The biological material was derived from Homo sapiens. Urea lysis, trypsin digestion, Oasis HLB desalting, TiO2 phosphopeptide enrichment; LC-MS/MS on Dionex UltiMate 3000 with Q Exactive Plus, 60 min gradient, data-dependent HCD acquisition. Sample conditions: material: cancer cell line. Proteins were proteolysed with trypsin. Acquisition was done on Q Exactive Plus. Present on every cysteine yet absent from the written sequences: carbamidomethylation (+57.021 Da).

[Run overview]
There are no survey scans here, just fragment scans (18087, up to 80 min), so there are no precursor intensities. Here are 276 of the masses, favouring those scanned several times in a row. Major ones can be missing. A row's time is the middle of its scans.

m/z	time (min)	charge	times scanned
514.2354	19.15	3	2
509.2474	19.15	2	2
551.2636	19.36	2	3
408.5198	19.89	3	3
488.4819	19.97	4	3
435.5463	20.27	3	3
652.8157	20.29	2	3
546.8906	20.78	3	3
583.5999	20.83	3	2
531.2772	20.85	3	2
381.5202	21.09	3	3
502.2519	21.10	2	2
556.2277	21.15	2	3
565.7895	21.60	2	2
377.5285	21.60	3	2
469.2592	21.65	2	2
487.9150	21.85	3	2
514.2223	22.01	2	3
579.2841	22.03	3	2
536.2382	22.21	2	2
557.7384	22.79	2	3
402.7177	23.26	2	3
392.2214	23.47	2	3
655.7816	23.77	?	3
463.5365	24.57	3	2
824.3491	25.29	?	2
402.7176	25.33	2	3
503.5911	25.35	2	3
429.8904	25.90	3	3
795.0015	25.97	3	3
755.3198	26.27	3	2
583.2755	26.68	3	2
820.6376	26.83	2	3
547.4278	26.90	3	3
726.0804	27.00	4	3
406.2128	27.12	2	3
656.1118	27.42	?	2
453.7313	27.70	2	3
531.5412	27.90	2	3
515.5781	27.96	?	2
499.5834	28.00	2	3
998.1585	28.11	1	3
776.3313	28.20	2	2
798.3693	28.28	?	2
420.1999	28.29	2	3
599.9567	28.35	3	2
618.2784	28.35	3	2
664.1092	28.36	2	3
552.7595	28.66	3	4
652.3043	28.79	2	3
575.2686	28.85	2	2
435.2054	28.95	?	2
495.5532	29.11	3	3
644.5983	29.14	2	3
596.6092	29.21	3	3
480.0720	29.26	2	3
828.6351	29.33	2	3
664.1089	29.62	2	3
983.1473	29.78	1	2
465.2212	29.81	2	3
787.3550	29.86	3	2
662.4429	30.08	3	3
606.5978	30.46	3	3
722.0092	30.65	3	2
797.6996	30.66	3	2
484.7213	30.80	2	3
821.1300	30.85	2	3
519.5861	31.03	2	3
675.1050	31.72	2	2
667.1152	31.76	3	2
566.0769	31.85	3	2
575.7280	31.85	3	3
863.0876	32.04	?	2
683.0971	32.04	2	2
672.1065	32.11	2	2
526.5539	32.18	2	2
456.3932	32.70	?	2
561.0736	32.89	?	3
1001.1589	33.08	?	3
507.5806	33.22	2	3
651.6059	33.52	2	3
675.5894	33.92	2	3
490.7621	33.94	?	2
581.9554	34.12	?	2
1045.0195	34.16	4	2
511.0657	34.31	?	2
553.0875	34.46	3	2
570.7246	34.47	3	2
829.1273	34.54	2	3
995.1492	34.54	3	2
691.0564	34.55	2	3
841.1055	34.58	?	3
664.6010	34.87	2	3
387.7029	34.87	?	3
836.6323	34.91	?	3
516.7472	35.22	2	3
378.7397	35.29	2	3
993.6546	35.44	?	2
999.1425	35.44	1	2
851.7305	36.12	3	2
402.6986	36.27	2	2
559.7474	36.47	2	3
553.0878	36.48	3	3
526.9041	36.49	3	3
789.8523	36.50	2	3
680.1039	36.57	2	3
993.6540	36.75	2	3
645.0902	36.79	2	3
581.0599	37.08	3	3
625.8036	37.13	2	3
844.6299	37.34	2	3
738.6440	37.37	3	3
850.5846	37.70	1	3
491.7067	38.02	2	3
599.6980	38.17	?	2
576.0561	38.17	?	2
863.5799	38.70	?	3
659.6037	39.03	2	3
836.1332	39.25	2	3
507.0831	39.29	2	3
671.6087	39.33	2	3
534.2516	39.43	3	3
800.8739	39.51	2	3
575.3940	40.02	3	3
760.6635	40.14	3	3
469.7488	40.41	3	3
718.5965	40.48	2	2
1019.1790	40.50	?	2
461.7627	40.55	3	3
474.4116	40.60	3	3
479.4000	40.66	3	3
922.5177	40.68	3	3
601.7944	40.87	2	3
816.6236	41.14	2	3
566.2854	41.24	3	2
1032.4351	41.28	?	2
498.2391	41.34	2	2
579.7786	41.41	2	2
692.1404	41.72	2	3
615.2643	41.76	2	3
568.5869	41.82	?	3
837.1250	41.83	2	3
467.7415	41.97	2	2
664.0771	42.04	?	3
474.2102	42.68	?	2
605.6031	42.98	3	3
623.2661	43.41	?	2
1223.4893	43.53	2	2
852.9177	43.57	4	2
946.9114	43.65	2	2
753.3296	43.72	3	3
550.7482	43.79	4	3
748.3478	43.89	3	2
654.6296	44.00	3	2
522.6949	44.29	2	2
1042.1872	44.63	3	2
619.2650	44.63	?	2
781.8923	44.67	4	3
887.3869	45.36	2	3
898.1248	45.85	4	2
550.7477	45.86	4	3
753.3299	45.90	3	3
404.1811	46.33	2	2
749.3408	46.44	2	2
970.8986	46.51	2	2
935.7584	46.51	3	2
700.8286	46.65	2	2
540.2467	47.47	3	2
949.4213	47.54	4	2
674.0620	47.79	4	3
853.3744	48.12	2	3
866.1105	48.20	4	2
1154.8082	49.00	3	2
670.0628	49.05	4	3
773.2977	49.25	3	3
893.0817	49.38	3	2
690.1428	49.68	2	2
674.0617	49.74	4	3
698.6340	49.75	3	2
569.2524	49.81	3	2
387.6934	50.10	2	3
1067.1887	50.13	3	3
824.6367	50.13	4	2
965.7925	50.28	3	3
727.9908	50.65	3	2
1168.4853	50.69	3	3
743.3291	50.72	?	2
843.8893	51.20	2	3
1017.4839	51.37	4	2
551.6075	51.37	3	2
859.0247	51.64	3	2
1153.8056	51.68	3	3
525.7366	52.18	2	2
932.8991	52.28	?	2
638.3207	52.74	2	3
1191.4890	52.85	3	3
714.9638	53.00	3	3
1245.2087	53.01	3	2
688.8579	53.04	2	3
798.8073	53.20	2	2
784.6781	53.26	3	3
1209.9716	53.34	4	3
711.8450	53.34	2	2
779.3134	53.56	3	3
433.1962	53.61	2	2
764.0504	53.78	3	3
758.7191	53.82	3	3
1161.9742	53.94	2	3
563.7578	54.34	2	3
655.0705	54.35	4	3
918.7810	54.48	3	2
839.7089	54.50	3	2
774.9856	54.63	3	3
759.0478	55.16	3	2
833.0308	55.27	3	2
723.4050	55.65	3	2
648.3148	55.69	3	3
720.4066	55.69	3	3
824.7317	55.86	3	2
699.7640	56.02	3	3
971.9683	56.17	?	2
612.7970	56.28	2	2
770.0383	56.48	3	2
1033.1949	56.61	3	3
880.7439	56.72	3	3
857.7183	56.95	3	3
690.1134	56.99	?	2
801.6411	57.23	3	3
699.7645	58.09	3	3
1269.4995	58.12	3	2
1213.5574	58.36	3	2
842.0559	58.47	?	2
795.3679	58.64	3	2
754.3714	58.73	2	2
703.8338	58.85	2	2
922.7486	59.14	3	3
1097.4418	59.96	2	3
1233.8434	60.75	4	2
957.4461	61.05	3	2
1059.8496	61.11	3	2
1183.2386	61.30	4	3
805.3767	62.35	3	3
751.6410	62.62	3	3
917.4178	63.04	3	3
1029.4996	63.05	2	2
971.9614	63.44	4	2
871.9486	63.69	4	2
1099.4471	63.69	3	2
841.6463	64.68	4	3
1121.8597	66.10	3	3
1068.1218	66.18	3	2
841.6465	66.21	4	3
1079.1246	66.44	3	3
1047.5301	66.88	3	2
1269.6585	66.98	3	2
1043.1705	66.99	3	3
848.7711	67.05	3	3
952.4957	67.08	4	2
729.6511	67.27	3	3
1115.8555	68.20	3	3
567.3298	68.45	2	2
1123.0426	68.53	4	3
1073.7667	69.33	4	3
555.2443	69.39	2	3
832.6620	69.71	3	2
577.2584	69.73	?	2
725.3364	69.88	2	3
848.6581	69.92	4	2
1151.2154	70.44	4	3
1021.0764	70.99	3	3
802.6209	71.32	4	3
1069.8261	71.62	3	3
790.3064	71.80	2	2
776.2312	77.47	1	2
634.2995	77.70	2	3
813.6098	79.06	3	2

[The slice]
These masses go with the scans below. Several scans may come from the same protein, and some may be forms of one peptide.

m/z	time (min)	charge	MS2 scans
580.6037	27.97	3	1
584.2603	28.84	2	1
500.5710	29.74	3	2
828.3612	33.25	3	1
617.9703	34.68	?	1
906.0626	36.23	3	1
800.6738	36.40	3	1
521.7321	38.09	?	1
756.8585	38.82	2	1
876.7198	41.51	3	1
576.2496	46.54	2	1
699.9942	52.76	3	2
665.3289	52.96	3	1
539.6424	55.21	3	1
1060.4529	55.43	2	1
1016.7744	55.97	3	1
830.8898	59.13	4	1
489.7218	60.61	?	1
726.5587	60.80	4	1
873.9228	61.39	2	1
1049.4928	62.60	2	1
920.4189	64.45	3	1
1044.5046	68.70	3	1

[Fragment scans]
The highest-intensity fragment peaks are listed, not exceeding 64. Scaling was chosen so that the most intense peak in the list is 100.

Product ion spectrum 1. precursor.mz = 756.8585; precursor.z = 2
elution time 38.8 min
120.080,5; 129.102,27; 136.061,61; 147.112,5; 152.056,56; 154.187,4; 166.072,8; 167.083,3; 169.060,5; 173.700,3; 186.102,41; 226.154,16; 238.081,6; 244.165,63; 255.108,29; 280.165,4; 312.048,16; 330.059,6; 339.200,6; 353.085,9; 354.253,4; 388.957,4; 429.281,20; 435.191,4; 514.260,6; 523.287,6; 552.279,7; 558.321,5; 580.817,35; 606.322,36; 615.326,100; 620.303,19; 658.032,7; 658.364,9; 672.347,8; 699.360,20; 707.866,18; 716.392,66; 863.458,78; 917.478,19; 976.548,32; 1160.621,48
Ions assigned:
615.33 y_12-H3PO4 2+
863.46 y_8
716.39 y_7
244.17 y_2
1160.62 y_11
580.82 y_11 2+
976.55 y_9
255.11 b_3-H3PO4
129.10 y_1-H2O
429.28 y_4
707.87 p-H3PO4 2+
226.15 y_2-H2O
353.09 b_3
672.35 y_13-H3PO4 2+
552.28 b_6-H3PO4
523.29 y_10-H2O 2+
558.32 y_5
120.08 Imm-F
147.11 y_1
169.06 b_2-NH3
Proposed peptide: ANS(+79.97)PSLFGTEGKPK (confident, 99%)
Protein: SH3 domain-containing kinase-binding protein 1 (SH3KBP1, Q96B97)

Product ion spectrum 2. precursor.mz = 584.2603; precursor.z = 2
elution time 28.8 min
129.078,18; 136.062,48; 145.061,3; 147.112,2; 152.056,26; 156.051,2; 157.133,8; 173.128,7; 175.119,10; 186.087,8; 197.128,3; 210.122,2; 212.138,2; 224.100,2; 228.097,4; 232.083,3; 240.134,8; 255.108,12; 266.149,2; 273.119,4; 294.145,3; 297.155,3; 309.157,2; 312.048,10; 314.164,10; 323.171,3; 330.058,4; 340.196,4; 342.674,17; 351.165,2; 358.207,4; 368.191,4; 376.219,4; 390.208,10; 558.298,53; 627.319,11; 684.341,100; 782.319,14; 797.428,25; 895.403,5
Ions assigned:
684.34 y_7-H3PO4
558.30 y_5
797.43 y_8-H3PO4
342.67 y_7-H3PO4 2+
782.32 y_7
255.11 b_4-H2O
627.32 y_6-H3PO4
175.12 y_1
390.21 y_3
314.16 y_6-H3PO4 2+
186.09 b_3
895.40 y_8
273.12 b_4
368.19 b_5-H2O
145.06 int(GS)
Proposed peptide: GAGSLGS(+79.97)PASQR (confident, 99%)
Protein: LIM domain kinase 1 (LIMK1, P53667)

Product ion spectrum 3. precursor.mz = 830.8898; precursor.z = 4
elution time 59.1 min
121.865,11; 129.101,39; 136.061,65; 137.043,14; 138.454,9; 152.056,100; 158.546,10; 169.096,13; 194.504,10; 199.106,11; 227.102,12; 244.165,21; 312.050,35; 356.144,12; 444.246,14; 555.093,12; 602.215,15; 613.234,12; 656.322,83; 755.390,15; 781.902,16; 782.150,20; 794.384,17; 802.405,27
Ions assigned:
656.32 y_6
129.10 y_1-H2O
244.17 y_2
794.38 y_21 3+
755.39 y_7
602.22 b_5
444.25 y_4
356.14 b_3
227.10 b_2
199.11 a_2
Proposed peptide: PEEMDKPLIS(+79.97)LHLVDS(+79.97)DSSLAKVPDEAPK (doubtful, 20%) / PEEMDKPLIS(+79.97)LHLVDSDS(+79.97)SLAKVPDEAPK (doubtful, 20%) / PEEMDKPLIS(+79.97)LHLVDSDSS(+79.97)LAKVPDEAPK (doubtful, 15%) / PEEMDKPLISLHLVDS(+79.97)DS(+79.97)SLAKVPDEAPK (doubtful, 10%)
The site of the modification is ambiguous.
Protein: Metalloreductase STEAP3 (STEAP3, Q658P3), if the peptide is right

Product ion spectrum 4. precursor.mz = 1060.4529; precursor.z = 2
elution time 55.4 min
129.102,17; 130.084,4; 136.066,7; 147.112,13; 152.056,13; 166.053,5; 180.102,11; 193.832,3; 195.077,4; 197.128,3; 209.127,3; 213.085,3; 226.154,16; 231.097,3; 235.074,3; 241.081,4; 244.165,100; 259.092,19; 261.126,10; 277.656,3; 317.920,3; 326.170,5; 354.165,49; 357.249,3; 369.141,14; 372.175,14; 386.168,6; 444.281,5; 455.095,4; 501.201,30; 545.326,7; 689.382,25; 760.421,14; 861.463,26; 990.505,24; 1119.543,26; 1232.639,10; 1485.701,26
Ions assigned:
244.17 y_2
354.17 b_3-H2O
501.20 b_4-H2O
861.46 y_9
1119.54 y_11
689.38 y_7
990.51 y_10
259.09 b_2
129.10 y_1-H2O
226.15 y_2-H2O
760.42 y_8
372.18 b_3
147.11 y_1
261.13 int(LM(+15.99))
1232.64 y_12
545.33 y_5
444.28 y_4
130.08 y_1-NH3
241.08 b_2-H2O
231.10 a_2
357.25 y_3
235.07 int(M(+15.99)S)
Proposed peptide: EELM(+15.99)SS(+79.97)DLEETAGSTSIPK (tentative, 55%) / EELM(+15.99)S(+79.97)SDLEETAGSTSIPK (tentative, 45%)
The site of the modification is ambiguous.
Protein: Nucleolar protein 56 (NOP56, O00567)

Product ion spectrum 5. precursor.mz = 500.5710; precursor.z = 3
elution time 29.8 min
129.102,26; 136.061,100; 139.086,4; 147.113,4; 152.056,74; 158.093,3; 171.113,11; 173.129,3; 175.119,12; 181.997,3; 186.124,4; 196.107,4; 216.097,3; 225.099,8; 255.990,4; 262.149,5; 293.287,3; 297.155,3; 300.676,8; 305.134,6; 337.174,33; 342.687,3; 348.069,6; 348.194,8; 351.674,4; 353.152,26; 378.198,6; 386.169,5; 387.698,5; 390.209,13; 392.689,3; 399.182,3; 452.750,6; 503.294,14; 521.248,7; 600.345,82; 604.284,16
Ions assigned:
600.35 y_5
353.15 b_3
604.28 b_6-H3PO4
503.29 y_4
390.21 y_3
175.12 y_1
225.10 b_2
300.68 y_5 2+
521.25 b_5
262.15 y_2
342.69 y_6-NH3 2+
297.16 int(QPA)
158.09 y_1-NH3
Proposed peptide: HSQPAT(+79.97)PTPLQSR (fairly confident, 95%)
Protein: PDZ and LIM domain protein 7 (PDLIM7, Q9NR12)

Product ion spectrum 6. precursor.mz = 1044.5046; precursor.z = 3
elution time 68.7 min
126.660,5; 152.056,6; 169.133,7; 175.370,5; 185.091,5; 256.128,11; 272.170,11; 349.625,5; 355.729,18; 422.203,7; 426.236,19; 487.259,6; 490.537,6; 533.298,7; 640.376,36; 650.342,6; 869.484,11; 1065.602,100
Ions assigned:
1065.60 y_10
640.38 y_6
426.24 y_8-H2O 2+
272.17 y_2
869.48 y_8
256.13 int(PAS)
533.30 y_10 2+
650.34 b_6-H3PO4
Proposed peptide: EIQS(+79.97)PLSSICDGSIALDAEPVTQPASLPR (tentative, 45%) / EIQSPLSS(+79.97)ICDGSIALDAEPVTQPASLPR (doubtful, 5%) / EIQSPLSSICDGS(+79.97)IALDAEPVTQPASLPR (doubtful, 5%)
The site of the modification is ambiguous.
Protein: WD repeat and coiled-coil-containing protein (WDCP, Q9H6R7), if the peptide is right

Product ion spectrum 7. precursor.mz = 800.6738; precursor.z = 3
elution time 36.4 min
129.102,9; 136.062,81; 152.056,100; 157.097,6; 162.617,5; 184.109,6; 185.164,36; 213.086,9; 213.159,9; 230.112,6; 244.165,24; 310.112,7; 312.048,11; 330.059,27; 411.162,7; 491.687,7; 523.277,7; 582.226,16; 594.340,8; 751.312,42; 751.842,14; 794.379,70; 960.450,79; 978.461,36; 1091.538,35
Ions assigned:
960.45 b_10-H2O
794.38 b_8
185.16 a_2
978.46 b_10
1091.54 b_11
244.17 y_2
213.16 b_2
213.09 int(DP)
129.10 y_1-H2O
411.16 y_3
310.11 int(HGD)
230.11 int(QT)
157.10 y_3-H3PO4 2+
Proposed peptide: VLSANHGDPSIQTS(+79.97)GSEQTS(+79.97)PK (doubtful, 35%) / VLSANHGDPSIQT(+79.97)SGSEQTS(+79.97)PK (doubtful, 25%) / VLSANHGDPSIQTSGS(+79.97)EQTS(+79.97)PK (doubtful, 15%) / VLSANHGDPSIQTSGSEQT(+79.97)S(+79.97)PK (doubtful, 10%)
The site of the modification is ambiguous.
Protein: Protein bicaudal C homolog 1 (BICC1, Q9H694)

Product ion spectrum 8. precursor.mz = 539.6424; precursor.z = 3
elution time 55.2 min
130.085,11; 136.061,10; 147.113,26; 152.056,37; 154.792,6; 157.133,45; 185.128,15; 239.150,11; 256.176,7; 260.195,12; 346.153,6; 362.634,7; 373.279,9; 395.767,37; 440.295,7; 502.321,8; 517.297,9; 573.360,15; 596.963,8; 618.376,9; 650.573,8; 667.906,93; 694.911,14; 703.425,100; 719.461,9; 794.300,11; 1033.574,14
Ions assigned:
703.43 y_13-H3PO4 2+
667.91 y_12-H3PO4 2+
157.13 a_2
147.11 y_1
573.36 y_5
185.13 b_2
260.20 y_2
130.09 y_1-NH3
719.46 b_7-H3PO4
618.38 y_11-H3PO4 2+
373.28 y_3
502.32 y_4
440.30 b_4
256.18 int(VR)
Proposed peptide: LAVRPLS(+79.97)VQAEILK (confident, 99%)
Protein: Tyrosine-protein phosphatase non-receptor type 13 (PTPN13, Q12923)

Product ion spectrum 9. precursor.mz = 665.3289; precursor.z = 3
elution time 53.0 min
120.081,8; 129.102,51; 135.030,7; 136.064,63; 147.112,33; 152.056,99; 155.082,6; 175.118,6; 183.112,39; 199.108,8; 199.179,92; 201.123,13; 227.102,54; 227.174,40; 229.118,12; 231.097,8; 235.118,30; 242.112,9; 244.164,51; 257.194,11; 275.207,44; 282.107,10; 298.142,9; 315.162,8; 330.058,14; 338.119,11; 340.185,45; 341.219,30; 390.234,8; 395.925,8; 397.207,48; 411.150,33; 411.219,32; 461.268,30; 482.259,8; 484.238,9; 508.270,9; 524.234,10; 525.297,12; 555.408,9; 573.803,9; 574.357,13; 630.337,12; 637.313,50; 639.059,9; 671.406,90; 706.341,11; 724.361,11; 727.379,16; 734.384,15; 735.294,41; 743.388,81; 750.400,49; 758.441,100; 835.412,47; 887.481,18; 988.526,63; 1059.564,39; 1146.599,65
Ions assigned:
758.44 y_7
199.18 a_2
671.41 y_6
743.39 y_14 2+
1146.60 y_11
988.53 y_9
227.10 int(PE)
129.10 y_1-H2O
637.31 b_6-H3PO4
750.40 b_7-H3PO4
397.21 int(PLAD)
835.41 y_16-H3PO4 2+
340.19 int(PEL)
275.21 y_2
735.29 b_6
227.17 b_2
1059.56 y_10
183.11 int(LS-H2O)
147.11 y_1
411.22 b_4-H3PO4
461.27 y_4
887.48 y_8
734.38 y_14-H2O 2+
574.36 y_5
201.12 int(LS)
630.34 y_12 2+
508.27 b_5-H3PO4
573.80 y_11 2+
315.16 int(ADK)
199.11 int(PE-CO)
390.23 y_3
231.10 int(TE)
Proposed peptide: LLS(+79.97)DPELSATESPLADKK (confident, 99%)
Protein: Protein bicaudal C homolog 1 (BICC1, Q9H694)

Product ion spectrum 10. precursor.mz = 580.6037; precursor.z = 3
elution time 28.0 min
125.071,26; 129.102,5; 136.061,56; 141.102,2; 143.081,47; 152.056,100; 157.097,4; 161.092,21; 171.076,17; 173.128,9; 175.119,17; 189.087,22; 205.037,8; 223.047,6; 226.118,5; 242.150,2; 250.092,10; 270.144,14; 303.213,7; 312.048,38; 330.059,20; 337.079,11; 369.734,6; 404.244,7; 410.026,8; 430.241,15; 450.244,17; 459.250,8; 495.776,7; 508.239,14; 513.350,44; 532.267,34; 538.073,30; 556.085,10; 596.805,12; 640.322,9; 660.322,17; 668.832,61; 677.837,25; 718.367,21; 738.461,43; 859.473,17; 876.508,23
Ions assigned:
513.35 y_4
738.46 y_6
677.84 y_13-H3PO4 2+
189.09 b_2
161.09 a_2
175.12 y_1
171.08 b_2-H2O
270.14 b_3-H2O
404.24 y_7-H3PO4 2+
303.21 y_2
369.73 y_6 2+
Proposed peptide: STVGSSDNSS(+79.97)PQPLKR (leaning, 80%)
Protein: Doublecortin domain-containing protein 2 (DCDC2, Q9UHG0), if the peptide is right

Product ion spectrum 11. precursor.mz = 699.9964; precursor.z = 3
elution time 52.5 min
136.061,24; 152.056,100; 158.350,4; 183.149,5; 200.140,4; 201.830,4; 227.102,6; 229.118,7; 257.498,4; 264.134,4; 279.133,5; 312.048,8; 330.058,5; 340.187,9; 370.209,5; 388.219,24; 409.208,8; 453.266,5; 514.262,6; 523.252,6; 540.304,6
Ions assigned:
388.22 y_4
340.19 b_3
540.30 b_5
453.27 b_4
370.21 y_4-H2O
183.15 a_2
Proposed peptide: IPEISIQDM(+15.99)TAQVTS(+79.97)PSGK (tentative, 50%) / IPEISIQDM(+15.99)TAQVT(+79.97)SPSGK (doubtful, 5%)
The site of the modification is ambiguous.
Protein: Filamin-A (FLNA, P21333), if the peptide is right

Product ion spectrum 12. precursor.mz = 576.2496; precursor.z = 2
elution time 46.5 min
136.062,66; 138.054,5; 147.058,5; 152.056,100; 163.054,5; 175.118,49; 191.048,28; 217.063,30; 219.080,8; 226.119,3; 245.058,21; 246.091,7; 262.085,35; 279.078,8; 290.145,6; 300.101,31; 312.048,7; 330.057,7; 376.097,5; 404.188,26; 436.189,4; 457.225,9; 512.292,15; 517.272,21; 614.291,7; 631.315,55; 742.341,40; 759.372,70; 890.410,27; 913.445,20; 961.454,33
Ions assigned: no assignments
Proposed peptide: unassigned

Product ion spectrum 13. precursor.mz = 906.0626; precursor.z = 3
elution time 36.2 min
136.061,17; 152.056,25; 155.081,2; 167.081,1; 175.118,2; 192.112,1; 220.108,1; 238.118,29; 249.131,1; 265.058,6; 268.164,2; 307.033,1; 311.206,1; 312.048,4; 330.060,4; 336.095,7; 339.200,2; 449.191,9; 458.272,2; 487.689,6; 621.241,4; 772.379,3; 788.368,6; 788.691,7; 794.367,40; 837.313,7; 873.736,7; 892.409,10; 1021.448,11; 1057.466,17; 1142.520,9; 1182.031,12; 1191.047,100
Ions assigned:
1191.05 y_23 2+
794.37 y_23 3+
238.12 b_3-H3PO4
1057.47 y_20 2+
1182.03 y_23-H2O 2+
892.41 y_16 2+
1142.52 y_22 2+
449.19 y_3
837.31 y_7
336.10 b_3
487.69 y_8 2+
265.06 b_2
621.24 y_5
155.08 int(PG)
175.12 y_1
268.16 int(PGL)
339.20 int(APGL)
167.08 b_2-H3PO4
Proposed peptide: S(+79.97)PAPGLASGDRPPSVSSVHSEGDCNR (fairly confident, 90%)
Protein: Nuclear receptor corepressor 2 (NCOR2, Q9Y618)

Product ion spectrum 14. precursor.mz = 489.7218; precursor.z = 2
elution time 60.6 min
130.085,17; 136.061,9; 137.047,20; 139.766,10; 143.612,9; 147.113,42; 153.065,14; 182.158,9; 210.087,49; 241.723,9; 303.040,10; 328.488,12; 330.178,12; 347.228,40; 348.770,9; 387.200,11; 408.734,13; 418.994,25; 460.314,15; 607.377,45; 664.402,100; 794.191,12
Ions assigned:
664.40 y_6
607.38 y_5
147.11 y_1
347.23 y_3
130.09 y_1-NH3
460.31 y_4
Proposed peptide: S(+79.97)M(+15.99)GFLSIK (confident, 99%)
Protein: Tyrosine-protein phosphatase non-receptor type 13 (PTPN13, Q12923)

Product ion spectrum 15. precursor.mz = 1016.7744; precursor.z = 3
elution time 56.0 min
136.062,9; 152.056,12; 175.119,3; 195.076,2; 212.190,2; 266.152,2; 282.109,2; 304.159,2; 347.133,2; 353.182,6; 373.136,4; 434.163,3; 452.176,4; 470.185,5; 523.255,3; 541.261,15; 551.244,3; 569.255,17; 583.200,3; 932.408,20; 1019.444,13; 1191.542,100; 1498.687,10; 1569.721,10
Ions assigned:
1191.54 y_22 2+
932.41 y_7
569.26 b_6-H3PO4
1019.44 y_8
1569.72 y_14
1498.69 y_13
470.19 b_5-H3PO4
373.14 b_4-H3PO4
175.12 y_1
304.16 y_2
Proposed peptide: STDS(+79.97)PVPGSEDDLVAGATLHSPEWSEER (leaning, 70%) / S(+79.97)TDSPVPGSEDDLVAGATLHSPEWSEER (doubtful, 10%) / ST(+79.97)DSPVPGSEDDLVAGATLHSPEWSEER (doubtful, 5%)
The site of the modification is ambiguous.
Protein: Protein bicaudal C homolog 1 (BICC1, Q9H694)

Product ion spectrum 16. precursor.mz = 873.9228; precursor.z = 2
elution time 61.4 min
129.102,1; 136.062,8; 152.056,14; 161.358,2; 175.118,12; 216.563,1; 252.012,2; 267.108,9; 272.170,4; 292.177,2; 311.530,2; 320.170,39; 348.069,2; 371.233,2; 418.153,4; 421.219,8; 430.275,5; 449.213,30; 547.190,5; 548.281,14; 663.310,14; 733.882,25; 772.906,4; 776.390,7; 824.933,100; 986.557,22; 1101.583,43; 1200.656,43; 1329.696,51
Ions assigned:
824.93 p-H3PO4 2+
1329.70 y_12
1101.58 y_10
1200.66 y_11
320.17 b_3-H3PO4
449.21 b_4-H3PO4
733.88 y_13 2+
986.56 y_9
663.31 b_6-H3PO4
548.28 b_5-H3PO4
175.12 y_1
267.11 int(HE)
776.39 b_7-H3PO4
547.19 b_4
430.28 y_4
418.15 b_3
Proposed peptide: S(+79.97)IHEVDISNLEAALR (confident, 99%)
Protein: Pleckstrin homology domain-containing family A member 6 (PLEKHA6, Q9Y2H5)

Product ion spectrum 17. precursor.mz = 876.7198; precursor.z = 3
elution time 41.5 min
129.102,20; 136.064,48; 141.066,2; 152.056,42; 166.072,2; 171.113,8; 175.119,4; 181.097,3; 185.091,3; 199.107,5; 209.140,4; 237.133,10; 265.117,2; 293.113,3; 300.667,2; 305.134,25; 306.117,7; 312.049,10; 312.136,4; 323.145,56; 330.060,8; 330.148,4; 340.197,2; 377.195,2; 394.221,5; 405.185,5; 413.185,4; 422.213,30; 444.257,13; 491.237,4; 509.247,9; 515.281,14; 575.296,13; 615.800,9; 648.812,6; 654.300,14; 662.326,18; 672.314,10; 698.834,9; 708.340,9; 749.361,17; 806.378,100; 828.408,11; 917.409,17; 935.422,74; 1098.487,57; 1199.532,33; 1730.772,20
Ions assigned:
806.38 y_8-H3PO4
935.42 y_9-H3PO4
1098.49 y_10-H3PO4
323.15 b_3
1199.53 y_11-H3PO4
422.21 b_4
305.13 b_3-H2O
1730.77 y_16-H3PO4
662.33 y_6-H3PO4
749.36 y_7-H3PO4
654.30 b_6-H2O
444.26 y_4-H3PO4
575.30 y_5-H3PO4
237.13 int(HV)
672.31 b_6
615.80 b_11 2+
509.25 b_5
708.34 b_13-NH3 2+
171.11 int(PT-CO)
306.12 b_3-NH3
405.19 b_4-NH3
199.11 int(PT)
394.22 a_4
312.14 int(PTM-H2O)
175.12 y_1
491.24 b_5-H2O
209.14 int(HV-CO)
330.15 int(PTM)
181.10 int(PT-H2O)
293.11 int(YE)
265.12 int(TY)
Proposed peptide: ANHVSYKPTMTTTYEGSSMS(+79.97)LSR (tentative, 50%) / ANHVSYKPTMTTTYEGSSMSLS(+79.97)R (tentative, 45%)
The site of the modification is ambiguous.
Protein: Protein bicaudal C homolog 1 (BICC1, Q9H694)

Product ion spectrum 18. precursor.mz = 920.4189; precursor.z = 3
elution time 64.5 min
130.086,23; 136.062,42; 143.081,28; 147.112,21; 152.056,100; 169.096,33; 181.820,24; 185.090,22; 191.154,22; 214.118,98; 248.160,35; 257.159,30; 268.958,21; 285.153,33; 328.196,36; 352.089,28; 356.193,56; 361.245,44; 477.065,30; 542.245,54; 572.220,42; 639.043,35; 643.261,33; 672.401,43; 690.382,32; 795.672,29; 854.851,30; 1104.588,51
Ions assigned:
214.12 b_3
356.19 b_5
542.25 y_9 2+
361.25 y_3
328.20 a_5
248.16 y_2
285.15 b_4
690.38 y_6
257.16 a_4
143.08 b_2
352.09 int(PSS(+79.97))
130.09 y_1-NH3
147.11 y_1
Proposed peptide: AAAAAAAATMALAAPSS(+79.97)PTPES(+79.97)PTMLTK (tentative, 40%) / AAAAAAAATMALAAPS(+79.97)SPTPES(+79.97)PTMLTK (doubtful, 15%) / AAAAAAAATMALAAPSSPT(+79.97)PES(+79.97)PTMLTK (doubtful, 15%) / AAAAAAAATMALAAPSS(+79.97)PT(+79.97)PESPTMLTK (doubtful, 5%)
The site of the modification is ambiguous.
Protein: Inner centromere protein (INCENP, Q9NQS7), if the peptide is right

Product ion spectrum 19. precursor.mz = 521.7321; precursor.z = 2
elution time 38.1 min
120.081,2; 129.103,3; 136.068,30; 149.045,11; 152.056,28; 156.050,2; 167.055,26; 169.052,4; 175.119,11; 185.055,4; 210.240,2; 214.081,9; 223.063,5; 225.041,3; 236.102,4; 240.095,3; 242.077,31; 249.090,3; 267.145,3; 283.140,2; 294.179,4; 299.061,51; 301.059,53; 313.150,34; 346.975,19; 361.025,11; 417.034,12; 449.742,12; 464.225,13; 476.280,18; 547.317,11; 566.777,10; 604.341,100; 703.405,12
Ions assigned:
604.34 y_6
242.08 b_3-H3PO4
476.28 y_4
703.41 y_7
175.12 y_1
547.32 y_5
185.06 b_2-H3PO4
Proposed peptide: DS(+79.97)GVGASLTR (confident, 99%)
Protein: StAR-related lipid transfer protein 13 (STARD13, Q9Y3M8) (or a close relative)

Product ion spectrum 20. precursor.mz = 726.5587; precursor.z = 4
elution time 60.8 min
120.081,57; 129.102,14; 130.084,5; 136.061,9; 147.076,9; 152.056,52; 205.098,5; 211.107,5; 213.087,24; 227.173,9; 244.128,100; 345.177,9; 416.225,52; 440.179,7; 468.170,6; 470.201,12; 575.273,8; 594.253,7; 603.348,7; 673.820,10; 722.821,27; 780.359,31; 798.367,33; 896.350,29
Ions assigned:
120.08 Imm-F
416.23 y_4
798.37 y_8-H3PO4
896.35 y_8
722.82 y_12 2+
213.09 int(PD)
470.20 int(PDWA)
673.82 y_12-H3PO4 2+
575.27 b_11-H3PO4 2+
594.25 y_10 2+
205.10 int(GF)
Proposed peptide: MKT(+79.97)PADTGFAFPDWAYKPESS(+79.97)PGSR (tentative, 40%) / MKT(+79.97)PADTGFAFPDWAYKPES(+79.97)SPGSR (doubtful, 10%) / MKTPADT(+79.97)GFAFPDWAYKPESS(+79.97)PGSR (doubtful, 5%)
The site of the modification is ambiguous.
Protein: ETS domain-containing transcription factor ERF (ERF, P50548), if the peptide is right

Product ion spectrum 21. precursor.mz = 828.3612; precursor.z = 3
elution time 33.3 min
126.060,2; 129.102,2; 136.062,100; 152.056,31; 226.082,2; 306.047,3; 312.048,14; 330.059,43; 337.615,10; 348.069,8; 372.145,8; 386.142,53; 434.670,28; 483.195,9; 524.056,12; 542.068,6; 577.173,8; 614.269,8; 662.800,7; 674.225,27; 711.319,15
Ions assigned:
674.23 b_6
711.32 y_13 2+
577.17 b_5
614.27 y_11 2+
662.80 y_12 2+
129.10 y_1-H2O
Proposed peptide: M(+15.99)GPDCPPPPPPPPPNNNN(+0.98)NNNSK (doubtful, 10%) / M(+15.99)GPDCPPPPPPPPPNNN(+0.98)NNNNSK (doubtful, 10%) / M(+15.99)GPDCPPPPPPPPPNNNNN(+0.98)NNSK (doubtful, 10%) / M(+15.99)GPDCPPPPPPPPPNNNNNN(+0.98)NSK (doubtful, 10%)
The site of the modification is ambiguous.
Protein: Isoform 3 of Retrotransposon-derived protein PEG10 (PEG10, Q86TG7-3), if the peptide is right

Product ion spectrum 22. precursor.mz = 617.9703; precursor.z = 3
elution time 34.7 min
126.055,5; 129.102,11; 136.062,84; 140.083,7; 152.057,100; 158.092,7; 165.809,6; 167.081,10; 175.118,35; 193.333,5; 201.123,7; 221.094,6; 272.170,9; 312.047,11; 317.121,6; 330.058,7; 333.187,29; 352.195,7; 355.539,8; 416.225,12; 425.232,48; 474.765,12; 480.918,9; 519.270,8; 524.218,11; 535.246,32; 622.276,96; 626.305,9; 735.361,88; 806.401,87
Ions assigned:
622.28 y_6
735.36 y_7
806.40 y_8
425.23 b_8-H3PO4 2+
175.12 y_1
535.25 y_5
333.19 y_3
474.77 b_9-H3PO4 2+
524.22 b_4
158.09 y_1-NH3
201.12 b_2
Proposed peptide: VTRS(+79.97)PPTQVAISSDSAR (leaning, 80%) / VTRSPPT(+79.97)QVAISSDSAR (doubtful, 15%) / VT(+79.97)RSPPTQVAISSDSAR (doubtful, 5%)
The site of the modification is ambiguous.
Protein: Coiled-coil domain-containing protein 9B (CCDC9B, Q6ZUT6)

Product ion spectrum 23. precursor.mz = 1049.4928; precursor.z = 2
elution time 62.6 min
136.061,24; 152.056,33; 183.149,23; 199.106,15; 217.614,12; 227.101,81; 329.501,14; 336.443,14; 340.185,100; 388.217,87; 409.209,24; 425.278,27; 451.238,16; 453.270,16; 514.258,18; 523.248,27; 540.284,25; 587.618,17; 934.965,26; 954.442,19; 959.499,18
Ions assigned:
340.19 b_3
388.22 y_4
425.28 a_4
183.15 a_2
954.44 y_9
453.27 b_4
Proposed peptide: IPEISIQDM(+15.99)TAQVTS(+79.97)PSGK (tentative, 55%)
Protein: Filamin-A (FLNA, P21333), if the peptide is right

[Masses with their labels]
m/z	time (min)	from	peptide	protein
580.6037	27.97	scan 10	STVGSSDNSS(+79.97)PQPLKR (uncertain)	DCDC2, if the peptide is right
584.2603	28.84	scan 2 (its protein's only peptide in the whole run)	GAGSLGS(+79.97)PASQR	LIMK1 (rests on one peptide)
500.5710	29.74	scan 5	HSQPAT(+79.97)PTPLQSR	PDLIM7
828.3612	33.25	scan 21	M(+15.99)GPDCPPPPPPPPPNNNN(+0.98)NNNSK (only a guess)	PEG10, if the peptide is right
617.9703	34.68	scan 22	VTRS(+79.97)PPTQVAISSDSAR (site uncertain)	CCDC9B
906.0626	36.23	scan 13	S(+79.97)PAPGLASGDRPPSVSSVHSEGDCNR	NCOR2
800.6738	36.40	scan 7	VLSANHGDPSIQTS(+79.97)GSEQTS(+79.97)PK (site uncertain)	BICC1
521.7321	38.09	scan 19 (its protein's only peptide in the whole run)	DS(+79.97)GVGASLTR	STARD13 (or a close relative) (rests on one peptide)
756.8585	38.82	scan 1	ANS(+79.97)PSLFGTEGKPK	SH3KBP1
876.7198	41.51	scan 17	ANHVSYKPTMTTTYEGSSMS(+79.97)LSR (site uncertain)	BICC1
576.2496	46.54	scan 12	unlabelled	-
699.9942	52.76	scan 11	IPEISIQDM(+15.99)TAQVTS(+79.97)PSGK (only a guess)	FLNA, if the peptide is right
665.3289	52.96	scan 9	LLS(+79.97)DPELSATESPLADKK	BICC1
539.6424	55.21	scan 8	LAVRPLS(+79.97)VQAEILK	PTPN13
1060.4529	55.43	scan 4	EELM(+15.99)SS(+79.97)DLEETAGSTSIPK (site uncertain)	NOP56
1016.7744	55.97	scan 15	STDS(+79.97)PVPGSEDDLVAGATLHSPEWSEER (site uncertain)	BICC1
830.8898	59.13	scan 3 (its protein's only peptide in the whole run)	PEEMDKPLIS(+79.97)LHLVDS(+79.97)DSSLAKVPDEAPK (only a guess)	STEAP3, if the peptide is right (rests on one peptide)
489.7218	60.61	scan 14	S(+79.97)M(+15.99)GFLSIK	PTPN13
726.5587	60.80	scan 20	MKT(+79.97)PADTGFAFPDWAYKPESS(+79.97)PGSR (only a guess)	ERF, if the peptide is right
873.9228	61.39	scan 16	S(+79.97)IHEVDISNLEAALR	PLEKHA6
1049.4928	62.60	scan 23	IPEISIQDM(+15.99)TAQVTS(+79.97)PSGK (uncertain)	FLNA, if the peptide is right
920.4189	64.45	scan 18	AAAAAAAATMALAAPSS(+79.97)PTPES(+79.97)PTMLTK (only a guess)	INCENP, if the peptide is right
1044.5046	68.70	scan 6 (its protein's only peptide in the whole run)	EIQS(+79.97)PLSSICDGSIALDAEPVTQPASLPR (only a guess)	WDCP, if the peptide is right (rests on one peptide)

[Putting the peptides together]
- Scans 7, 9, 15 and 17: 4 peptides of Protein bicaudal C homolog 1 (BICC1, Q9H694). These scans cover residues 23-50, 593-614, 677-694 and 778-800 of its 974 residues.
- Scans 8 and 14: 2 peptides of Tyrosine-protein phosphatase non-receptor type 13 (PTPN13, Q12923). These scans cover residues 240-247 and 920-933 of its 2485 residues.